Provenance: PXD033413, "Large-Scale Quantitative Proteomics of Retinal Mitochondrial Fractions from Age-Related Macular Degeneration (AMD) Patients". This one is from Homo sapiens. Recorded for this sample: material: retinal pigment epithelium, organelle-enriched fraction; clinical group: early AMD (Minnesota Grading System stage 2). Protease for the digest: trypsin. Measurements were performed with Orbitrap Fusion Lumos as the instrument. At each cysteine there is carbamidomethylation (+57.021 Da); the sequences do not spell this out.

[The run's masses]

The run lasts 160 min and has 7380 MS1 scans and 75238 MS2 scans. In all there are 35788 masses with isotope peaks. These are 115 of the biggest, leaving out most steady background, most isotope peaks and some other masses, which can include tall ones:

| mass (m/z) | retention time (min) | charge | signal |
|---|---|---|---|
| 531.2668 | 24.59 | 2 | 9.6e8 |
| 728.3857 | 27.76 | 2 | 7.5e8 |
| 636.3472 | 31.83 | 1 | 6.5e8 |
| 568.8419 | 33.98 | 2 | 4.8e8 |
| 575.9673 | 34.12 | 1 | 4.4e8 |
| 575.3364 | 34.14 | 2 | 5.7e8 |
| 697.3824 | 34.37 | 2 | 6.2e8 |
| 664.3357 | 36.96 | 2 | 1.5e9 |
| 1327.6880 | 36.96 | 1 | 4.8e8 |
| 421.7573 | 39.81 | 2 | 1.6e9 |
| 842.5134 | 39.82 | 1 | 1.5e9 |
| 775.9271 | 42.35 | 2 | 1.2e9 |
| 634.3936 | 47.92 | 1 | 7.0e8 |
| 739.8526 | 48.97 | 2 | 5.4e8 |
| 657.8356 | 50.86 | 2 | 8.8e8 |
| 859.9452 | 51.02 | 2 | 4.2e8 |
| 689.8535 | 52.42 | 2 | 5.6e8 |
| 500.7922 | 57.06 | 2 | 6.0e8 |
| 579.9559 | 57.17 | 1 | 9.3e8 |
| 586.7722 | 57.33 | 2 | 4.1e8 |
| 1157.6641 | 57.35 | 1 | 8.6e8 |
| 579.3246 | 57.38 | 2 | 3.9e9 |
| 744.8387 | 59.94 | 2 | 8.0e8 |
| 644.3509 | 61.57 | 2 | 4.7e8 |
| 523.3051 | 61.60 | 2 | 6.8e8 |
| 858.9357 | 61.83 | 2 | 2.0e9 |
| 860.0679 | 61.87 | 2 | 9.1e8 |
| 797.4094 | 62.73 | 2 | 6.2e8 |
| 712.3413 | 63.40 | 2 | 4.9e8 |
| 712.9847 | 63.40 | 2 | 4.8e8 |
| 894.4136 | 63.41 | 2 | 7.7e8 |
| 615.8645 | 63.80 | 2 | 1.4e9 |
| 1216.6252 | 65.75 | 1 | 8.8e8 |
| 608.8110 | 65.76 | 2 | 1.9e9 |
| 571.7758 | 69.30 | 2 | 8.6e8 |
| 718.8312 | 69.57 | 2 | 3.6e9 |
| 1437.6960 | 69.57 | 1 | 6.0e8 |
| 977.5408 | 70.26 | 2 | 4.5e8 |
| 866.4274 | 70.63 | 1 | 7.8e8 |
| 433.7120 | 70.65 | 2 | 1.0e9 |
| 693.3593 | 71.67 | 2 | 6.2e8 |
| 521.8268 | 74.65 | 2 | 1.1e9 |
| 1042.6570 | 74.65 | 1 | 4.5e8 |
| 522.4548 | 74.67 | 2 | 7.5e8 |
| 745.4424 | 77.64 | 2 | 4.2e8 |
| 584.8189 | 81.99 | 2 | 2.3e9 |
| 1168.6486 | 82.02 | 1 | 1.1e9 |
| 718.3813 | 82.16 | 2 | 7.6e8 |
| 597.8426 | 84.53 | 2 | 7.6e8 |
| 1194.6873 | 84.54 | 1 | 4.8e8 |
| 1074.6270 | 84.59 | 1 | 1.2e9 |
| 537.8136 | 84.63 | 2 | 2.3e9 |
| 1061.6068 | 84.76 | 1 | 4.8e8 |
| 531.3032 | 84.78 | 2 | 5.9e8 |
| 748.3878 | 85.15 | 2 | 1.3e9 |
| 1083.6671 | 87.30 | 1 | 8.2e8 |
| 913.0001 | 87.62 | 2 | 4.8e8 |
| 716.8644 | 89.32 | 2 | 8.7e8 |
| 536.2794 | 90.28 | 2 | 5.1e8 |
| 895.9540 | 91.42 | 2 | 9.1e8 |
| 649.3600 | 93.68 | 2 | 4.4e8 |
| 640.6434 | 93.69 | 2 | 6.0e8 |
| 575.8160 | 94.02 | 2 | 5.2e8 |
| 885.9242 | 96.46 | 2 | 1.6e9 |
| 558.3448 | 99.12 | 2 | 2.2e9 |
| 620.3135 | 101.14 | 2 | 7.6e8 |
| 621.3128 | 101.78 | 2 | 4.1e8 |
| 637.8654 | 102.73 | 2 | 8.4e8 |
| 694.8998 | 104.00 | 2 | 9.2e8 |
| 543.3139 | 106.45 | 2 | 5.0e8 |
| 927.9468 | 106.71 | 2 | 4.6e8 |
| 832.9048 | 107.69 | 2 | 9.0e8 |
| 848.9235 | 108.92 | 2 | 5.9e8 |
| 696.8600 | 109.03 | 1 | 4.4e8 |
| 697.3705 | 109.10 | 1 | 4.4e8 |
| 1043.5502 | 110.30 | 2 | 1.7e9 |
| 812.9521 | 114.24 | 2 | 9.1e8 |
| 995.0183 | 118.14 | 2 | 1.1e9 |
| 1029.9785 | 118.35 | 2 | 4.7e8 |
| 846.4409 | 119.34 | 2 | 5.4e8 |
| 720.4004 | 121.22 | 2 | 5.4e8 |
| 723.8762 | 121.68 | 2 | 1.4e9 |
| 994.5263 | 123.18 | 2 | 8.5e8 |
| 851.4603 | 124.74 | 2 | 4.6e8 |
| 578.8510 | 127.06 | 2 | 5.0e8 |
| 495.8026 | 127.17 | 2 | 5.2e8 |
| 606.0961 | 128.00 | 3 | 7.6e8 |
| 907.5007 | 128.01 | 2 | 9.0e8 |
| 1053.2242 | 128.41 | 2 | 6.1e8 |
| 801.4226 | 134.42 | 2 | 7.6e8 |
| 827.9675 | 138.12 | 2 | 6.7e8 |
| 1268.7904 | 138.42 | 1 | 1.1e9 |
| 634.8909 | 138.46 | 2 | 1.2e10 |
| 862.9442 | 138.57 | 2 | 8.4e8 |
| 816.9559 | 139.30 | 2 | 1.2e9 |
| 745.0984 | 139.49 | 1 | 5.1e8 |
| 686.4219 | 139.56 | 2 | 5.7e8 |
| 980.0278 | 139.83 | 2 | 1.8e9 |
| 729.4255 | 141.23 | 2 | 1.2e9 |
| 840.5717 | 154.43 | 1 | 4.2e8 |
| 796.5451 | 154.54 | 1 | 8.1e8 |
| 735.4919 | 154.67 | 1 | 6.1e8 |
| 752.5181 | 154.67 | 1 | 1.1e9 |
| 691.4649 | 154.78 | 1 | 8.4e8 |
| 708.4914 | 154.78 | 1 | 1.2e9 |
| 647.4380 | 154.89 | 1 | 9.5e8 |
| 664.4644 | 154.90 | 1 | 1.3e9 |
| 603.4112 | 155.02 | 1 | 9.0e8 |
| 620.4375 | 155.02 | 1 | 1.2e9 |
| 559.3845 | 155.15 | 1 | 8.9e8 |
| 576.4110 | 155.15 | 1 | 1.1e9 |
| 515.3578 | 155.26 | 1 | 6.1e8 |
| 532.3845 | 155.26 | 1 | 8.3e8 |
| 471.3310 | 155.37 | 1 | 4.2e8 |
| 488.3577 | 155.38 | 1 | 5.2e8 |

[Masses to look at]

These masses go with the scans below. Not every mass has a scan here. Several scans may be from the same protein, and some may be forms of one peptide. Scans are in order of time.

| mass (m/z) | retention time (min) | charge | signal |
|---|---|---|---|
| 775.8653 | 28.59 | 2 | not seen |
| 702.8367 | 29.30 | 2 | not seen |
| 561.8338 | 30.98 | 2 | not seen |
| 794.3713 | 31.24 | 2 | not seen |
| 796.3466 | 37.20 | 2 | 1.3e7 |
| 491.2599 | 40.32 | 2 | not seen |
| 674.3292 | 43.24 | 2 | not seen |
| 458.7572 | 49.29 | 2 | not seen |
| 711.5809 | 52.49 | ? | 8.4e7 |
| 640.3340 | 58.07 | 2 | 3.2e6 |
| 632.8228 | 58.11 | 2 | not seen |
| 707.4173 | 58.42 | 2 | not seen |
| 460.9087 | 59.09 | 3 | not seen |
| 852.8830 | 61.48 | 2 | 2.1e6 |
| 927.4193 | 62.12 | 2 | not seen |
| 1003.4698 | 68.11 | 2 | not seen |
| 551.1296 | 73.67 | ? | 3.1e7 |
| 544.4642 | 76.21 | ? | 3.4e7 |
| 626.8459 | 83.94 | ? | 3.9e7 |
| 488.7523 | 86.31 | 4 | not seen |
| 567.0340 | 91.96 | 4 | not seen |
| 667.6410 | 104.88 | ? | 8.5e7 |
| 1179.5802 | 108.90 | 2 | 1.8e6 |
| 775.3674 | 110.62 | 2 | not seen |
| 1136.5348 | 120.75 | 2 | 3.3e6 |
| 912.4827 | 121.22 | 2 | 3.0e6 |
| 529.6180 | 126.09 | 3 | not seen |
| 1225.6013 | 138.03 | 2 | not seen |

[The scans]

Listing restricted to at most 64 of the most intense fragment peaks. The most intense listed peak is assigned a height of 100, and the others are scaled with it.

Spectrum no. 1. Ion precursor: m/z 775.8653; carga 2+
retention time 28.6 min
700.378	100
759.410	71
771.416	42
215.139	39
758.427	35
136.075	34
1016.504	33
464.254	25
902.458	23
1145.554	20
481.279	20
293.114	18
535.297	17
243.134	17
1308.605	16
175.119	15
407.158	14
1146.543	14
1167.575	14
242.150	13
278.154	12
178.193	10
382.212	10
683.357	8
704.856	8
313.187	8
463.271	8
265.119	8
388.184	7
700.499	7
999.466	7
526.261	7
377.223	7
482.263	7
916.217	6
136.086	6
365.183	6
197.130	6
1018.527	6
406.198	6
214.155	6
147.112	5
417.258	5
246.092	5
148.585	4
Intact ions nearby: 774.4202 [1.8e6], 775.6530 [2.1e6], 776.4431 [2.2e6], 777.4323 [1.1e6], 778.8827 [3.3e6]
Peak assignments: 175.12: y1 +R, 417.26: y3 +NK, 700.38: y6 +PGE, 771.42: y7 +A, 902.46: y8 +M, 1016.50: y9 +N, 1145.55: y10 +E, 1308.61: y11 +Y, 243.13: b2 +EI, 406.20: b3 +Y, 683.36: y6-NH3, 999.47: y9-NH3, 388.18: b3-H2O, 215.14: a2, 246.09: int(NM), 265.12: int(YE-CO), 293.11: int(YE), 407.16: int(YEN), 526.26: int(PGENK), 136.08: immonium Y
Best hit: EIYENMAPGENKR
Posterior probability: 99%
Close rivals: none close

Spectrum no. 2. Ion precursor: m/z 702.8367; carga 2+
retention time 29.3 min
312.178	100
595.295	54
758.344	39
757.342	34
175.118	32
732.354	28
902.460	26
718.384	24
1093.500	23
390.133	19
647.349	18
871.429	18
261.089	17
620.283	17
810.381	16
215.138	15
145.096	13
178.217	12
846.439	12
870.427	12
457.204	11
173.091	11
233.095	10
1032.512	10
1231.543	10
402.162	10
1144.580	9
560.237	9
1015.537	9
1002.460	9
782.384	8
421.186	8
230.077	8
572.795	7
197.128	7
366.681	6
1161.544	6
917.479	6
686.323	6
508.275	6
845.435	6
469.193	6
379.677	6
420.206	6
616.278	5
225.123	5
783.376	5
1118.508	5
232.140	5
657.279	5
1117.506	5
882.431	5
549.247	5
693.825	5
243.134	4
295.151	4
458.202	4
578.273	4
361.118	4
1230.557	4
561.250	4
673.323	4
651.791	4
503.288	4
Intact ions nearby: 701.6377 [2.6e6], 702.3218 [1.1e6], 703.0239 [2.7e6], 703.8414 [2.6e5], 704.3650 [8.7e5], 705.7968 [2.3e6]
Peak assignments: 175.12: y1 +R, 312.18: y2 +H, 595.30: y5 +PAD, 732.35: y6 +H, 366.68: y6 2+, 845.44: y7 +L, 902.46: y8 +G, 1015.54: y9 +L, 508.28: y9 2+, 1144.58: y10 +E, 572.80: y10 2+, 261.09: b2 +ME, 390.13: b3 +E, 560.24: b5 +LG, 673.32: b6 +L, 810.38: b7 +H, 1093.50: b10 +PAD, 1230.56: b11 +H, 295.15: y2-NH3, 578.27: y5-NH3, 233.10: a2, 782.38: a7, 693.83: precursor-H2O 2+, 421.19: int(HPAD)
Best hit: MEELGLHPADHR
Posterior probability: 99%
Close rivals: none close
Looks chimeric with: ELEDAQAGSGTIGR, 2+, precursor 702.34. Ions: 232.14: y2, 243.13: b2, 647.35: y7, 718.38: y8, 846.44: y9, 917.48: y10, 1032.51: y11, 1161.54: y12

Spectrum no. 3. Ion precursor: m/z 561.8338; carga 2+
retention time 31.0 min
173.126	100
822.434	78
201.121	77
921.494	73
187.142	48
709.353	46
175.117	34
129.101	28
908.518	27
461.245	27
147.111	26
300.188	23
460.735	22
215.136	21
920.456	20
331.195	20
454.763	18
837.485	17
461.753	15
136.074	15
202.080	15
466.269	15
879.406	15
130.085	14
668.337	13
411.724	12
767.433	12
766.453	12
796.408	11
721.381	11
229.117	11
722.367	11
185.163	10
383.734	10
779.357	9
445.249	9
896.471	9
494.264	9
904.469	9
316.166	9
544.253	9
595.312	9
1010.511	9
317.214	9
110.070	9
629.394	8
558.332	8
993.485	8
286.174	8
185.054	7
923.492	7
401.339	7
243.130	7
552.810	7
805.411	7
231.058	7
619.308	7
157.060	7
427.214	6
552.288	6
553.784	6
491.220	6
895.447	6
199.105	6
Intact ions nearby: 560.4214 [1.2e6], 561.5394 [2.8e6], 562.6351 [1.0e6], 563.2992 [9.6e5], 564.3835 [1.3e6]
Peak assignments: 147.11: y1 +K, 317.21: y3 +GL, 629.39: y6 +QAI, 766.45: y7 +H, 383.73: y7 2+, 837.49: y8 +A, 908.52: y9 +A, 454.76: y9 2+, 215.14: b2 +TL, 286.17: b3 +A, 494.26: b5 +AH, 129.10: y1-H2O, 130.09: y1-NH3, 300.19: y3-NH3, 187.14: a2, 466.27: a5, 110.07: immonium H
Best hit: TLAAHQAIGLK
Posterior probability: 99%
Close rivals: none close

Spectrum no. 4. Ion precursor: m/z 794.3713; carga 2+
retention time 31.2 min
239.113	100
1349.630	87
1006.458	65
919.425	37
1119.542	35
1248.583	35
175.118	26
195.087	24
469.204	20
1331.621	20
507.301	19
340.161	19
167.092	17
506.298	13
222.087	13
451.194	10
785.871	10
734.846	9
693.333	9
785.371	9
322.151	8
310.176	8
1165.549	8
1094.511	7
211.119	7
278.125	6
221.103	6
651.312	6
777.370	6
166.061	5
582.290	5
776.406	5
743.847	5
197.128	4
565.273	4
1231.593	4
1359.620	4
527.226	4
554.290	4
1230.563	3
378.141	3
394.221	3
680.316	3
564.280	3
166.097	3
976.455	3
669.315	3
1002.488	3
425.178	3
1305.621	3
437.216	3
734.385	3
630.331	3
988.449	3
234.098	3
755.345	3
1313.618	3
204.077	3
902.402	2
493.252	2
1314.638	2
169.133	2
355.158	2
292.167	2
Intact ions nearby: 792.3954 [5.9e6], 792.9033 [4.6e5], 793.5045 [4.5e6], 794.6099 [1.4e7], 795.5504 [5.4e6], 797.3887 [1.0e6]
Peak assignments: 175.12: y1 +R, 437.22: y3 +FD, 565.27: y4 +Q, 693.33: y5 +Q, 919.43: y7 +PE, 1006.46: y8 +S, 1119.54: y9 +I, 1248.58: y10 +E, 1349.63: y11 +T, 743.85: y12 2+ +H, 239.11: b2 +TH, 340.16: b3 +T, 469.20: b4 +E, 582.29: b5 +I, 669.32: b6 +S, 902.40: y7-NH3, 988.45: y8-H2O, 1230.56: y10-H2O, 1331.62: y11-H2O, 734.85: y12-H2O 2+, 221.10: b2-H2O, 322.15: b3-H2O, 451.19: b4-H2O, 564.28: b5-H2O, 651.31: b6-H2O, 211.12: a2, 554.29: a5, 785.37: precursor-H2O 2+, 355.16: int(PEQ), 785.87: precursor-H2O 2+ 13C
Best hit: THTEISPEQQFDR
Posterior probability: 99%
Close rivals: none close

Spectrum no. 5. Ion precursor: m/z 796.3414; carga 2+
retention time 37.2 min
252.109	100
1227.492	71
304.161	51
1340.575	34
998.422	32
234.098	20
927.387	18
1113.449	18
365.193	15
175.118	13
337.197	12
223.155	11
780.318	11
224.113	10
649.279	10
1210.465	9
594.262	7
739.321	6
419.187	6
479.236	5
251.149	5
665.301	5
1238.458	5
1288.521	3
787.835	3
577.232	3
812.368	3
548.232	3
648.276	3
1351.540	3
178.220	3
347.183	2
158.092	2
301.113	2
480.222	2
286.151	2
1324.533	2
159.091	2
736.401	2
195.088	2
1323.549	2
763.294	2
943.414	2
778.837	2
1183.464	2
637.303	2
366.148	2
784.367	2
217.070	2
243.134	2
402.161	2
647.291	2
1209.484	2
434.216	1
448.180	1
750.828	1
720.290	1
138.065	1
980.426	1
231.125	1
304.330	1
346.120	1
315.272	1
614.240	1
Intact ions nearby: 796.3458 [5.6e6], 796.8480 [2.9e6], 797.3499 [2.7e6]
Peak assignments: 175.12: y1 +R, 304.16: y2 +E, 419.19: y3 +D, 548.23: y4 +E, 649.28: y5 +T, 780.32: y6 +M, 927.39: y7 +F, 998.42: y8 +A, 1113.45: y9 +D, 1227.49: y10 +N, 1340.58: y11 +I, 739.32: y12 2+ +H, 252.11: b3 +GGH, 365.19: b4 +I, 479.24: b5 +N, 594.26: b6 +D, 665.30: b7 +A, 812.37: b8 +F, 943.41: b9 +M, 1288.52: b12 +TED, 158.09: y1-NH3, 286.15: y2-H2O, 402.16: y3-NH3, 763.29: y6-NH3, 1209.48: y10-H2O, 1210.47: y10-NH3, 1323.55: y11-NH3, 234.10: b3-H2O, 347.18: b4-H2O, 577.23: b6-NH3, 647.29: b7-H2O, 648.28: b7-NH3, 224.11: a3, 337.20: a4, 637.30: a7, 784.37: a8, 787.84: precursor-NH3 2+, 195.09: int(GH), 223.16: int(HI-CO), 251.15: int(HI), 301.11: int(NDA), 448.18: int(NDAF), 480.22: int(HIND)
Best hit: GGHINDAFMTEDER
Posterior probability: 99%
Close rivals: none close

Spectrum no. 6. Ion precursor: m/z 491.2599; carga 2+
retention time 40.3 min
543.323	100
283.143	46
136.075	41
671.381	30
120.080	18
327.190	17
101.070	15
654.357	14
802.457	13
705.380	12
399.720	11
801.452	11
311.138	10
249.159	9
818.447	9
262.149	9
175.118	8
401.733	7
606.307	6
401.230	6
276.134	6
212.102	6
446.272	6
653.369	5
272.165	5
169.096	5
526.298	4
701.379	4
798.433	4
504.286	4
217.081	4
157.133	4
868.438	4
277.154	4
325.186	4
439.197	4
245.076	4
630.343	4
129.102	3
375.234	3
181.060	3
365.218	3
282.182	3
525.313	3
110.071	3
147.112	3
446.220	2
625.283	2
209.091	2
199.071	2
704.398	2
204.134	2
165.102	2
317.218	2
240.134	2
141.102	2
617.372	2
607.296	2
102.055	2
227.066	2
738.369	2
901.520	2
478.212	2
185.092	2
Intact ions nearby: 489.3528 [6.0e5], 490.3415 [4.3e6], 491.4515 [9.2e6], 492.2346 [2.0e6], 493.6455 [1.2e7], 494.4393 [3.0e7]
Peak assignments: 175.12: y1 +R, 262.15: y2 +S, 375.23: y3 +I, 446.27: y4 +A, 543.32: y5 +P, 272.17: y5 2+, 671.38: y6 +Q, 818.45: y7 +F, 311.14: b2 +YF, 439.20: b3 +Q, 525.31: y5-H2O, 526.30: y5-NH3, 653.37: y6-H2O, 654.36: y6-NH3, 327.19: y6-H2O 2+, 283.14: a2, 141.10: int(PA-CO), 169.10: int(PA), 276.13: int(FQ), 282.18: int(PAI), 101.07: immonium Q, 120.08: immonium F, 136.08: immonium Y
Best hit: YFQPAISR
Posterior probability: 99%
Close rivals: none close

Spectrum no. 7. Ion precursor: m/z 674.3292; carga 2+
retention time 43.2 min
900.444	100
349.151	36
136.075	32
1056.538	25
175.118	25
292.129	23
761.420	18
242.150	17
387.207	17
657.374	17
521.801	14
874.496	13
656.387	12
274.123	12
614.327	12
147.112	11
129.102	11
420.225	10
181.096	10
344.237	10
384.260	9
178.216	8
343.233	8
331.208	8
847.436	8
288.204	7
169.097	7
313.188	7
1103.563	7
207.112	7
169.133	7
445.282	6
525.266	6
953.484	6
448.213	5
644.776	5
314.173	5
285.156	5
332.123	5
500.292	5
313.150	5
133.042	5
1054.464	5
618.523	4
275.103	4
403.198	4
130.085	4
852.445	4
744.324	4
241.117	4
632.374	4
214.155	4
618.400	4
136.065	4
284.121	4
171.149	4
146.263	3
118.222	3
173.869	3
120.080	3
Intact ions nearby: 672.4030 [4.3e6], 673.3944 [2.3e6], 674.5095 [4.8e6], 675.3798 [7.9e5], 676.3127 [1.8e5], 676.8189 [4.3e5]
Peak assignments: 175.12: y1 +R, 331.21: y3 +VG, 900.44: y8, 1056.54: y10 +GV, 292.13: b2 +YQ, 349.15: b3 +G, 274.12: b2-H2O, 275.10: b2-NH3, 332.12: b3-NH3, 285.16: int(QGV), 136.08: immonium Y
Best hit: YQGVPVEEDVGR
Posterior probability: 90%
Close rivals: none close

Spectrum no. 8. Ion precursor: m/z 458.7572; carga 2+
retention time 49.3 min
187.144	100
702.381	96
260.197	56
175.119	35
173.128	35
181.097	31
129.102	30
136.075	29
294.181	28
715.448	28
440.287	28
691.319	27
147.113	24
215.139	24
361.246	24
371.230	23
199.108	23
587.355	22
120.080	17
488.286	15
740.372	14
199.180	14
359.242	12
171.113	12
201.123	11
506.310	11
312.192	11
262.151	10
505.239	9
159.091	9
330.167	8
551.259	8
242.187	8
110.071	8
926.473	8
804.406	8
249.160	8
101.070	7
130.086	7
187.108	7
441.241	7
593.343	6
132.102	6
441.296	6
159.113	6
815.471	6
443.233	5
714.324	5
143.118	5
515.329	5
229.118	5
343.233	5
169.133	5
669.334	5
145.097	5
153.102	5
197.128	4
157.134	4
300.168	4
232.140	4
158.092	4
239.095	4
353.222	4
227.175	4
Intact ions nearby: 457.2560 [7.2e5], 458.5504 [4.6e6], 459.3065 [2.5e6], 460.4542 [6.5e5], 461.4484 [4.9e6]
Peak assignments: 175.12: y1 +R, 359.24: y3 +LA, 488.29: y4 +E, 587.36: y5 +V, 294.18: y5 2+, 702.38: y6 +D, 815.47: y7 +L, 215.14: b2 +TL, 330.17: b3 +D, 158.09: y1-NH3, 197.13: b2-H2O, 187.14: a2
Best hit: TLDVELAR
Posterior probability: 99%
Close rivals: none close

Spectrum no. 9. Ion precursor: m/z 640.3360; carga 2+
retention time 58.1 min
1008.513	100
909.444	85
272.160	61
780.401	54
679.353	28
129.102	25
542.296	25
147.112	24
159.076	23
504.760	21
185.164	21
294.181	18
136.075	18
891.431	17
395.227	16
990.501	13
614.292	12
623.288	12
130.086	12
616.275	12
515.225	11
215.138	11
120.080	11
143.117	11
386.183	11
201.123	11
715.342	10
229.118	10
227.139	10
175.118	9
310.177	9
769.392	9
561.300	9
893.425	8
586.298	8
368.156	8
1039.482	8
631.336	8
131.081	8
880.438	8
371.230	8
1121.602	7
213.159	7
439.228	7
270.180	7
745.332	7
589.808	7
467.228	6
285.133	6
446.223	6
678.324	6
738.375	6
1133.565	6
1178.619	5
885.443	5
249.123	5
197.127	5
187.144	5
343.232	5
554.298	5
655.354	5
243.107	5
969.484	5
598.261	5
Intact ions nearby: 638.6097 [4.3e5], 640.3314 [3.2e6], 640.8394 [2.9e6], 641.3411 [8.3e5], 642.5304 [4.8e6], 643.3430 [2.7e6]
Peak assignments: 147.11: y1 +K, 294.18: y2 +F, 395.23: y3 +T, 542.30: y4 +F, 679.35: y5 +H, 780.40: y6 +T, 909.44: y7 +E, 1008.51: y8 +V, 504.76: y8 2+, 1121.60: y9 +I, 561.30: y9 2+, 1178.62: y10 +G, 589.81: y10 2+, 159.08: b2 +TG, 272.16: b3 +I, 371.23: b4 +V, 738.38: b7 +ETH, 885.44: b8 +F, 1133.57: b10 +TF, 129.10: y1-H2O, 130.09: y1-NH3, 891.43: y7-H2O, 446.22: y7-H2O 2+, 990.50: y8-H2O, 131.08: a2, 343.23: a4, 631.34: precursor-H2O 2+, 185.16: int(IV-CO), 201.12: int(VE-CO), 213.16: int(IV), 229.12: int(VE), 249.12: int(FT), 270.18: int(GIV), 285.13: int(HF), 368.16: int(ETH), 386.18: int(THF), 515.23: int(ETHF), 120.08: immonium F
Best hit: TGIVETHFTFK
Posterior probability: 99%
Close rivals: none close

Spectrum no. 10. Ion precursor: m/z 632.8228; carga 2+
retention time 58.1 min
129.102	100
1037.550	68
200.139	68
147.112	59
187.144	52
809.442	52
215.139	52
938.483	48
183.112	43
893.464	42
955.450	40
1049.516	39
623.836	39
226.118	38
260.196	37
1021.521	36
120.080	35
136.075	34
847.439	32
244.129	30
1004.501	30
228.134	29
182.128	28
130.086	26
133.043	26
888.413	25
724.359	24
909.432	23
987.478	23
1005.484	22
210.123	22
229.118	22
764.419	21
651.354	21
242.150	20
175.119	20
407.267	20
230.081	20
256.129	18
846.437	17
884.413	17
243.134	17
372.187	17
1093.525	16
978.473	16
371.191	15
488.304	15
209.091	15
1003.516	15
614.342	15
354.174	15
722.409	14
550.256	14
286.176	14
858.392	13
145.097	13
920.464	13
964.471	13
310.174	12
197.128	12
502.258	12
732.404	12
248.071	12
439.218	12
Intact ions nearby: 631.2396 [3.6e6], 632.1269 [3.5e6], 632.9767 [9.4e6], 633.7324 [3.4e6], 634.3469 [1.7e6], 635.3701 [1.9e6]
Peak assignments: 147.11: y1 +K, 260.20: y2 +I, 407.27: y3 +F, 764.42: y6 +LED, 893.46: y7 +E, 1021.52: y8 +Q, 244.13: b2 +DK, 372.19: b3 +Q, 858.39: b7, 129.10: y1-H2O, 130.09: y1-NH3, 1003.52: y8-H2O, 1004.50: y8-NH3, 502.26: y8-H2O 2+, 226.12: b2-H2O, 354.17: b3-H2O, 371.19: int(QEL), 120.08: immonium F
Best hit: DKQELEDFIK
Posterior probability: 99%
Close rivals: none close
Looks chimeric with: QVVESAYEVIK, 2+, precursor 632.84. Ions: 228.13: b2, 722.41: y6, 809.44: y7, 938.48: y8, 1005.48: b9, 1037.55: y9

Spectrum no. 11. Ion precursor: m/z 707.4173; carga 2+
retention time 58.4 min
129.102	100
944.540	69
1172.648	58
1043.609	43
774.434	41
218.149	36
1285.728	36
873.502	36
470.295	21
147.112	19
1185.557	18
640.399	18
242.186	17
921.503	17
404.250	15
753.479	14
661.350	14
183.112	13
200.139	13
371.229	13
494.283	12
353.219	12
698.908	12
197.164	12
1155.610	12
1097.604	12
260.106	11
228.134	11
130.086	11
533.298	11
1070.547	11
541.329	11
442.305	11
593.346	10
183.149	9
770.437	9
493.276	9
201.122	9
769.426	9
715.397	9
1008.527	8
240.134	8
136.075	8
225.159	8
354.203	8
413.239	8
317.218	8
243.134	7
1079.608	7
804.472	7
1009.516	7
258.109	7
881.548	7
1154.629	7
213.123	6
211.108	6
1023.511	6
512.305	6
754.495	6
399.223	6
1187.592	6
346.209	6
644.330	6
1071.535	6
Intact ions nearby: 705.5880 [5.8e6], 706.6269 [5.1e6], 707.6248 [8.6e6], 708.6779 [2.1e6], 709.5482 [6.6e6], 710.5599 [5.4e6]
Peak assignments: 147.11: y1 +K, 218.15: y2 +A, 317.22: y3 +V, 404.25: y4 +S, 533.30: y5 +E, 661.35: y6 +Q, 774.43: y7 +L, 873.50: y8 +V, 944.54: y9 +A, 1043.61: y10 +V, 1172.65: y11 +E, 1285.73: y12 +L, 242.19: b2 +KL, 371.23: b3 +E, 470.30: b4 +V, 541.33: b5 +A, 640.40: b6 +V, 753.48: b7 +L, 881.55: b8 +Q, 1097.60: b10 +ES, 129.10: y1-H2O, 130.09: y1-NH3, 200.14: y2-H2O, 201.12: y2-NH3, 644.33: y6-NH3, 1154.63: y11-H2O, 1155.61: y11-NH3, 225.16: b2-NH3, 353.22: b3-H2O, 354.20: b3-NH3, 1079.61: b10-H2O, 698.91: precursor-NH3 2+, 243.13: int(LE), 258.11: int(QE), 399.22: int(EVAV), 413.24: int(LEVA)
Best hit: KLEVAVLQESVAK
Posterior probability: 99%
Close rivals: none close

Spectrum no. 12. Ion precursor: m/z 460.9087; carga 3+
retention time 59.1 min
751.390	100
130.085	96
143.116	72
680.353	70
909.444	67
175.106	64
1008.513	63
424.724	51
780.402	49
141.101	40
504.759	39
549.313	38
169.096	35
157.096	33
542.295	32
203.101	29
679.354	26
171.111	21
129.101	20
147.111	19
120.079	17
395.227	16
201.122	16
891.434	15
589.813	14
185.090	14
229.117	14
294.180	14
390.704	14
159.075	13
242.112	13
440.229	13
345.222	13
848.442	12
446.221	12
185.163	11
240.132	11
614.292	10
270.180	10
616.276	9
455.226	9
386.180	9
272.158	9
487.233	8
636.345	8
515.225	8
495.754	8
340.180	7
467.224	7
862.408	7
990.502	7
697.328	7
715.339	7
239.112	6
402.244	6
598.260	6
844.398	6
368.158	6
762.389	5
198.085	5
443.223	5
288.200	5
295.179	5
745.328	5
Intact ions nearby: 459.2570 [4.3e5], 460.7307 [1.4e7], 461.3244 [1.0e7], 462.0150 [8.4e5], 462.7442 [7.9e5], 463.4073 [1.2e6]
Relative to scan 9, the neutral mass is about 101.05 Da heavier. Shared peaks include scan 9's y3, y4, y5, y6, y7, y8, y8 2+ and y10 2+.
Peak assignments: 147.11: y1 +K, 294.18: y2 +F, 395.23: y3 +T, 542.30: y4 +F, 679.35: y5 +H, 340.18: y5 2+, 780.40: y6 +T, 390.70: y6 2+, 909.44: y7 +E, 455.23: y7 2+, 1008.51: y8 +V, 504.76: y8 2+, 589.81: y10 2+ +GI, 203.10: b2 +TT, 129.10: y1-H2O, 130.09: y1-NH3, 762.39: y6-H2O, 891.43: y7-H2O, 446.22: y7-H2O 2+, 990.50: y8-H2O, 495.75: y8-H2O 2+, 185.09: b2-H2O, 242.11: b3-H2O, 175.11: a2, 143.12: int(GI-CO), 159.08: int(TG), 171.11: int(GI), 201.12: int(VE-CO), 229.12: int(VE), 239.11: int(TH), 270.18: int(GIV), 272.16: int(TGI), 368.16: int(ETH), 386.18: int(THF), 467.22: int(VETH), 515.23: int(ETHF), 120.08: immonium F
Best hit: TTGIVETHFTFK
Posterior probability: 99%
Close rivals: none close
Looks chimeric with: APAMFNIR, 2+, precursor 460.24. Ions: 169.10: b2, 240.13: b3, 288.20: y2, 402.24: y3, 549.31: y4, 680.35: y5, 751.39: y6, 848.44: y7

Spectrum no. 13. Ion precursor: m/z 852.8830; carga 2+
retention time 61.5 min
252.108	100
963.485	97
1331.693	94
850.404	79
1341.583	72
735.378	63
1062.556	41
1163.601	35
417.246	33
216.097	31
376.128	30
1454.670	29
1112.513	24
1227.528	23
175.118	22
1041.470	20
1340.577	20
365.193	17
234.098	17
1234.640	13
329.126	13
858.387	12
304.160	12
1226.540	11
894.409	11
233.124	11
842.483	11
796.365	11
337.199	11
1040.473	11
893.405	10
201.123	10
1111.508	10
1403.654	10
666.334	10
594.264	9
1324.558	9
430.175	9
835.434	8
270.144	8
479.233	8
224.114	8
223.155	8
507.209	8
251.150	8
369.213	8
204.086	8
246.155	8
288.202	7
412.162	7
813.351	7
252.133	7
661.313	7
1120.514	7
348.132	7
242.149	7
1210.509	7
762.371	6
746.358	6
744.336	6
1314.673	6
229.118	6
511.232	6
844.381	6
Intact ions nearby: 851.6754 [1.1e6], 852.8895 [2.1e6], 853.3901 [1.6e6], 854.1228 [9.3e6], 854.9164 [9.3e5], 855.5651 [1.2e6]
Against scan 5, the neutral mass is about 113.08 Da heavier. Shared peaks include scan 5's b3, b4, b5 and b6. Moved by the same mass: that scan's y1 to 288.20 (y2 here), y2 to 417.25 (y3 here), y4 to 661.31 (y5 here), y5 to 762.37 (y6 here), y6 to 893.41 (y7 here).
Peak assignments: 288.20: y2 +RL, 417.25: y3 +E, 661.31: y5 +ED, 762.37: y6 +T, 893.41: y7 +M, 1040.47: y8 +F, 1111.51: y9 +A, 1226.54: y10 +D, 1340.58: y11 +N, 252.11: b3 +GGH, 365.19: b4 +I, 479.23: b5 +N, 594.26: b6 +D, 234.10: b3-H2O, 224.11: a3, 337.20: a4, 844.38: precursor-NH3 2+, 894.41: y7 13C
Best hit: GGHINDAFMTEDERL
Posterior probability: 99%
Close rivals: none close

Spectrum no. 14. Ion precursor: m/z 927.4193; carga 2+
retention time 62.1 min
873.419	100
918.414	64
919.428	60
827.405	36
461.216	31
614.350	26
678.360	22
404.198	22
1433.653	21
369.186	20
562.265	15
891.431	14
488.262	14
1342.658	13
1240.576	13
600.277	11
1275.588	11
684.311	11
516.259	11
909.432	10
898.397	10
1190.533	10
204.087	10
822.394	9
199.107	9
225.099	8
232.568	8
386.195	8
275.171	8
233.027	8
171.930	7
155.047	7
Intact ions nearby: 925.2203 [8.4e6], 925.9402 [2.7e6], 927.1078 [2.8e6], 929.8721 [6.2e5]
Peak assignments: -
Best hit: unidentified

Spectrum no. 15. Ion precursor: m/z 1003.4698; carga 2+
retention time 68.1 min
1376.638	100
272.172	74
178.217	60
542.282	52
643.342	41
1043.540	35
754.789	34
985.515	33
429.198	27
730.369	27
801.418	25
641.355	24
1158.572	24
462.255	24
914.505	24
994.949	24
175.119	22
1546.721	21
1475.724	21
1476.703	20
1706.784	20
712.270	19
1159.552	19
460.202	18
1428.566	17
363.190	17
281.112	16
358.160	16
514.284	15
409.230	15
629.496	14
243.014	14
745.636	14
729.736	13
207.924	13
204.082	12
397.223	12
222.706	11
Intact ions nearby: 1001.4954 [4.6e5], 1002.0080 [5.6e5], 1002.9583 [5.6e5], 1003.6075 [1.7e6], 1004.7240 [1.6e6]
Peak assignments: 175.12: y1 +R, 272.17: y2 +P, 409.23: y3 +H, 643.34: y5 +PH, 730.37: y6 +S, 801.42: y7 +A, 914.51: y8 +L, 1043.54: y9 +E, 1158.57: y10 +D, 1376.64: y12 +SM, 1475.72: y13 +V, 1546.72: y14 +A, 1706.78: y15 +C, 460.20: b3 +WLC, 994.95: precursor-NH3 2+, 358.16: int(DEL), 429.20: int(DELA)
Best hit: WLCAVSMDELASPHHPR
Posterior probability: 99%
Close rivals: none close

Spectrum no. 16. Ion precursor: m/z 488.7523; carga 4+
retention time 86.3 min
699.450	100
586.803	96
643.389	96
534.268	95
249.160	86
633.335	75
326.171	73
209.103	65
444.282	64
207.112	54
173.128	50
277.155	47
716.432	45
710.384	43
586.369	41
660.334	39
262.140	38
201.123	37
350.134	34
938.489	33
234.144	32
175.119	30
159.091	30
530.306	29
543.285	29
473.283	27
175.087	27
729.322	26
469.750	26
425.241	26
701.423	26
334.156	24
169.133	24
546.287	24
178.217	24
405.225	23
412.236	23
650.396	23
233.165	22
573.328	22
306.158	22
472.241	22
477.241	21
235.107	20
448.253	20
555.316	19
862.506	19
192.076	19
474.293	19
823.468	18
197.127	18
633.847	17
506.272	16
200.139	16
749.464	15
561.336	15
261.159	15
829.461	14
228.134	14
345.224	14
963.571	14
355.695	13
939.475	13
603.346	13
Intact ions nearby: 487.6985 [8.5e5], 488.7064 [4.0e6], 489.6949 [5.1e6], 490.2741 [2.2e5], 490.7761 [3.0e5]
Peak assignments: 234.14: y2 +SK, 444.28: y4 +PL, 573.33: y5 +E, 710.38: y6 +H, 355.70: y6 2+, 823.47: y7 +L, 412.24: y7 2+, 938.49: y8 +D, 469.75: y8 2+, 543.29: y9 2+ +F, 586.80: y10 2+ +S, 660.33: y11 2+ +F, 209.10: b2 +AH, 306.16: b3 +P, 405.23: b4 +V, 534.27: b5 +E, 633.34: b6 +V, 555.32: y5-H2O, 506.27: a5, 326.17: int(PVE), 350.13: int(SFD), 425.24: int(PVEV)
Best hit: AHPVEVFSFDLHEPLSK
Posterior probability: 99%
Close rivals: none close

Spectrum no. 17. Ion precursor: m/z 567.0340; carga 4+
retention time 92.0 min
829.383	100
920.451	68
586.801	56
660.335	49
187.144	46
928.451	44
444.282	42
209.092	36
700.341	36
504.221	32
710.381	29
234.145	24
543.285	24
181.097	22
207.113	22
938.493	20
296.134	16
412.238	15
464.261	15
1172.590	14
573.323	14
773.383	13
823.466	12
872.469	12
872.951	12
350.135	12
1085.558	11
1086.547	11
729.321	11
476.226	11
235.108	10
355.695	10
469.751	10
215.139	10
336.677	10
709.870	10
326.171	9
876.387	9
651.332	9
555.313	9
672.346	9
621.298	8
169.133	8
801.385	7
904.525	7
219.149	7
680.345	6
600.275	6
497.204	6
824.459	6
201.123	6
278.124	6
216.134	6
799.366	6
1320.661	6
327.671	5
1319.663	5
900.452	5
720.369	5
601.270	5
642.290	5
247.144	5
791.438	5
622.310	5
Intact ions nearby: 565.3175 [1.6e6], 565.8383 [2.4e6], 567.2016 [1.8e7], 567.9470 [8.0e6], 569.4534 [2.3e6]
Compared with scan 16, this peptide measures about 313.13 Da heavier. The peaks in common include that scan's y6 2+, y7, y7 2+, y8, y8 2+, y9 2+, y10 2+ and y11 2+.
Peak assignments: 234.15: y2 +SK, 444.28: y4 +PL, 573.32: y5 +E, 710.38: y6 +H, 355.70: y6 2+, 823.47: y7 +L, 412.24: y7 2+, 938.49: y8 +D, 469.75: y8 2+, 1085.56: y9 +F, 543.29: y9 2+, 1172.59: y10 +S, 586.80: y10 2+, 1319.66: y11 +F, 660.34: y11 2+, 709.87: y12 2+ +V, 651.33: y17 3+, 680.35: y18 3+ +S, 216.13: y2-H2O, 555.31: y5-H2O, 209.09: b2-H2O, 504.22: b5-H2O, 601.27: b6-H2O, 700.34: b7-H2O, 829.38: b8-H2O, 928.45: b9-H2O, 201.12: int(LS), 207.11: int(FS-CO), 219.15: int(VF-CO), 235.11: int(FS), 247.14: int(VF), 278.12: int(SAH-H2O), 296.13: int(SAH), 326.17: int(PVE), 350.14: int(SFD), 497.20: int(FSFD), 1320.66: y11 13C
Best hit: EPSAHPVEVFSFDLHEPLSK
Posterior probability: 99%
Close rivals: none close

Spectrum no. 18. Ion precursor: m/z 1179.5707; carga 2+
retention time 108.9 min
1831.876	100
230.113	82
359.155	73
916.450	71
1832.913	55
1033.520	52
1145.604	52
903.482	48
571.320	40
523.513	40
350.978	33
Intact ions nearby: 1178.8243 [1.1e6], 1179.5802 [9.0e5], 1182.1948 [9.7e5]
Peak assignments: 903.48: y8, 1145.60: y10 +LE, 916.45: y16 2+, 230.11: b2 +TQ, 359.16: b3 +E
Best hit: TQEPAPMTEDLLEEQSEVLAK
Posterior probability: 90%
Close rivals: none close

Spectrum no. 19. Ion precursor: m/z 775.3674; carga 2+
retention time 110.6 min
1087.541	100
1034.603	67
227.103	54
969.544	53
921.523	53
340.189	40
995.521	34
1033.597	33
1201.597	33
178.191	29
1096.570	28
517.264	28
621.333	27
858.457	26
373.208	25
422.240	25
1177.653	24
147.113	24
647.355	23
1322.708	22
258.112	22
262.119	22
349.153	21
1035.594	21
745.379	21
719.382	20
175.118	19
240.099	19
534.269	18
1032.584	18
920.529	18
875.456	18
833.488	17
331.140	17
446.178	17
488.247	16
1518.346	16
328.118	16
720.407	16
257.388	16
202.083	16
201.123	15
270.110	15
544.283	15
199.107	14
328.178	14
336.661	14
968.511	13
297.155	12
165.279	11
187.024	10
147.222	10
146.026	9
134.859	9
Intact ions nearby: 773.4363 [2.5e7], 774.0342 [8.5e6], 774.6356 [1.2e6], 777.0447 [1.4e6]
Peak assignments: 147.11: y1 +K, 534.27: y4 +NCL, 647.36: y5 +I, 875.46: y7 +DI, 1087.54: y9 +PD, 544.28: y9 2+, 1201.60: y10 +N, 202.08: b2 +NS, 349.15: b3 +F, 331.14: b3-H2O
Best hit: NSFNPDDIINCLK
Posterior probability: 99%
Close rivals: none close
Looks chimeric with: ASEQVLSLVAQFQK, 2+, precursor 774.42. Ions: 422.24: y3, 621.33: y5, 720.41: y6, 833.49: y7

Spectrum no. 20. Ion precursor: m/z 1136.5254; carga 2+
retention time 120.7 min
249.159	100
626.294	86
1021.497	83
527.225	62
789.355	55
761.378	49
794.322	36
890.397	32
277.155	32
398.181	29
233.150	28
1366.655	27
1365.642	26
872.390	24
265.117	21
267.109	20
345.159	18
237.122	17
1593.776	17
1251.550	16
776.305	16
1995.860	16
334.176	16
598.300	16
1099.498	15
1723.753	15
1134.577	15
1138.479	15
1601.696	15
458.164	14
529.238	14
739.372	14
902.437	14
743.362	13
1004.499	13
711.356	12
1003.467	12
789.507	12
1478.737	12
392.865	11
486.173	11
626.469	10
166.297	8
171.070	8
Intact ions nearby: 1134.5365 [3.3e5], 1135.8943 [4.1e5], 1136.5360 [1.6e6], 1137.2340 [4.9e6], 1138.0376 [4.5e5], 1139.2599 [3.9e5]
Peak assignments: 233.15: y2 +TI, 761.38: y6, 1021.50: y8 +PY, 1134.58: y9 +L, 1365.64: y11 +CA, 1478.74: y12 +L, 1593.78: y13 +D, 277.16: b2 +IY, 334.18: b3 +G, 794.32: b7, 1138.48: b10 +LCA, 1251.55: b11 +L, 743.36: y6-H2O, 776.31: b7-H2O, 249.16: a2, 237.12: int(YT-CO), 265.12: int(YT), 267.11: int(HE), 345.16: int(LCA), 398.18: int(PYH), 527.23: int(PYHE), 529.24: int(YHEV), 626.29: int(PYHEV), 789.36: int(PYHEVY), 1366.66: y11 13C
Best hit: IYGSEEDLCALPYHEVYTI
Posterior probability: 99%
Close rivals: none close

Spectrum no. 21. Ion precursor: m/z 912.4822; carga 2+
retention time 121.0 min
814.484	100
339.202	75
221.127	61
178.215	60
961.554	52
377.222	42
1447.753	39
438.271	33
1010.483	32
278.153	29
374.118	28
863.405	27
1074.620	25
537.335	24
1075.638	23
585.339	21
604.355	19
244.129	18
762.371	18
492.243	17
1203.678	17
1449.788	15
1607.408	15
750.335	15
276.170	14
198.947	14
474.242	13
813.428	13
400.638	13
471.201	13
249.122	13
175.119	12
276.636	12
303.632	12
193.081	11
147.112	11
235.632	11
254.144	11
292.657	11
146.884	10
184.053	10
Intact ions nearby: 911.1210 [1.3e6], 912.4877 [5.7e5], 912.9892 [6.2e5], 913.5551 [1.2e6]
Peak assignments: 147.11: y1 +K, 278.15: y2 +M, 604.36: y5 +QVV, 814.48: y7 +PL, 961.55: y8 +F, 1074.62: y9 +L, 1203.68: y10 +E, 249.12: b2 +TF, 377.22: b3 +K, 492.24: b4 +D, 750.34: b6 +EE, 863.41: b7 +L, 1010.48: b8 +F, 1447.75: b12, 474.24: b4-H2O, 221.13: a2, 244.13: int(KD), 276.17: int(FK), 339.20: int(PLQ), 374.12: int(DEE), 438.27: int(PLQV), 537.34: int(PLQVV)
Best hit: TFKDEELFPLQVVMK
Posterior probability: 99%
Close rivals: none close

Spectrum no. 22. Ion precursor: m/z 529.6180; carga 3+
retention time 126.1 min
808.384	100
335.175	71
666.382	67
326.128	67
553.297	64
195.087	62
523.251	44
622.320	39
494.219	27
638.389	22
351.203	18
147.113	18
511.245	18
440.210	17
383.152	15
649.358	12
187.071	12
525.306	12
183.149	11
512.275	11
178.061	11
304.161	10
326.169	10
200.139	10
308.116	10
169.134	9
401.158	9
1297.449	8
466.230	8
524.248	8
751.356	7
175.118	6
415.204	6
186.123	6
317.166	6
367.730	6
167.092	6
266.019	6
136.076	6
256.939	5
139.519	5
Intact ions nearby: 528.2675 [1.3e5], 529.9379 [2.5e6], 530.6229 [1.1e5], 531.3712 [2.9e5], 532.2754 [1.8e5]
Peak assignments: 147.11: y1 +K, 351.20: y3 +GF, 466.23: y4 +D, 523.25: y5 +G, 622.32: y6 +V, 751.36: y7 +E, 808.38: y8 +G, 553.30: b5, 666.38: b6 +I, 649.36: b6-NH3, 183.15: a2, 525.31: a5, 638.39: a6, 187.07: int(GE), 326.17: int(PVE)
Best hit: IPVENILGEVGDGFK
Posterior probability: 99%
Close rivals: none close

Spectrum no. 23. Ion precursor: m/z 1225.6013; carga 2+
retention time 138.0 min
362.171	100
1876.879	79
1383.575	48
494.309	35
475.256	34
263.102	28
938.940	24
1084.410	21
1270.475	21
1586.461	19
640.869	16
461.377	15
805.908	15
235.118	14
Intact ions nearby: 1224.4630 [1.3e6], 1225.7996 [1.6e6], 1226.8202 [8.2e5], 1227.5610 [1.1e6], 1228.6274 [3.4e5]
Peak assignments: 494.31: y4, 1876.88: y15, 938.94: y15 2+, 263.10: b2 +DF, 362.17: b3 +V, 475.26: b4 +L, 235.12: int(PH)
Best hit: DFVLVPQMSQHMEDWIPHLK
Posterior probability: 90%
Close rivals: none close

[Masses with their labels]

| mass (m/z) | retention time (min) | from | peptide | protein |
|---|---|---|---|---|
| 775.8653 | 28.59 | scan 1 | EIYENMAPGENKR | PSMD2 |
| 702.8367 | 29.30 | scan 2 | MEELGLHPADHR | PRODH |
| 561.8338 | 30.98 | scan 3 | TLAAHQAIGLK | ACAD9 |
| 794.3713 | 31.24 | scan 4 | THTEISPEQQFDR | TMEM175 |
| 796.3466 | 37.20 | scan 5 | GGHINDAFMTEDER | CLTRN |
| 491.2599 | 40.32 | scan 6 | YFQPAISR | PRODH |
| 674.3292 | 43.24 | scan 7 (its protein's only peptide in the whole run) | YQGVPVEEDVGR | SLC38A7 (rests on one peptide) |
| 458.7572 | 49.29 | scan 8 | TLDVELAR | PRODH |
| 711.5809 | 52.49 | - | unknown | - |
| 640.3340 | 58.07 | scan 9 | TGIVETHFTFK | GNAI2 (or a close relative) |
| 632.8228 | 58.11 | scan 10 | DKQELEDFIK | RABEP1 |
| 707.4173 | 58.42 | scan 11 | KLEVAVLQESVAK | PRODH |
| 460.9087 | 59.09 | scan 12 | TTGIVETHFTFK | GNAI2 (or a close relative) |
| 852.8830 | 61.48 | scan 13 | GGHINDAFMTEDERL | CLTRN |
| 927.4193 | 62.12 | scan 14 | unknown | - |
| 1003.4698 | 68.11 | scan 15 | WLCAVSMDELASPHHPR | ARFGEF2 |
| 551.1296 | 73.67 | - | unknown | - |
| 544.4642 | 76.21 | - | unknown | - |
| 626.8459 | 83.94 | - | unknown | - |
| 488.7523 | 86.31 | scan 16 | AHPVEVFSFDLHEPLSK | TMEM175 |
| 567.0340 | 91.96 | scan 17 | EPSAHPVEVFSFDLHEPLSK | TMEM175 |
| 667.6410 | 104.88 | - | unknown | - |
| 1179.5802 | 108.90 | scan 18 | TQEPAPMTEDLLEEQSEVLAK | RAB3GAP1 |
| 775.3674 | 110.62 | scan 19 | NSFNPDDIINCLK | TGFBRAP1 |
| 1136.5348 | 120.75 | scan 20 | IYGSEEDLCALPYHEVYTI | MRC2 |
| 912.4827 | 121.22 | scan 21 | TFKDEELFPLQVVMK | WASHC4 |
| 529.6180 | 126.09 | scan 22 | IPVENILGEVGDGFK | ACAD9 |
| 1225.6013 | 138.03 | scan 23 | DFVLVPQMSQHMEDWIPHLK | EPHX2 |

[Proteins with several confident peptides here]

- Scans 2, 6, 8 and 11: 4 peptides of Proline dehydrogenase 1, mitochondrial (PRODH, O43272). These scans cover residues 276-288, 385-392, 424-431 and 510-521 of its 600 residues.
- Scans 3 and 22: 2 peptides of Complex I assembly factor ACAD9, mitochondrial (ACAD9, Q9H845). These scans cover residues 141-151 and 280-294 of its 621 residues.
- Scans 4, 16 and 17: 3 peptides of Endosomal/lysosomal proton channel TMEM175 (TMEM175, Q9BSA9). These scans cover residues 56-68 and 239-258 of its 504 residues.
- Scans 5 and 13: 2 peptides of Collectrin (CLTRN, Q9HBJ8). These scans cover residues 205-219 of its 222 residues.
- Scans 9 and 12: 2 peptides of Guanine nucleotide-binding protein G(i) subunit alpha-2 (GNAI2, P04899). These scans cover residues 182-193 of its 355 residues. Each could also come from a close relative.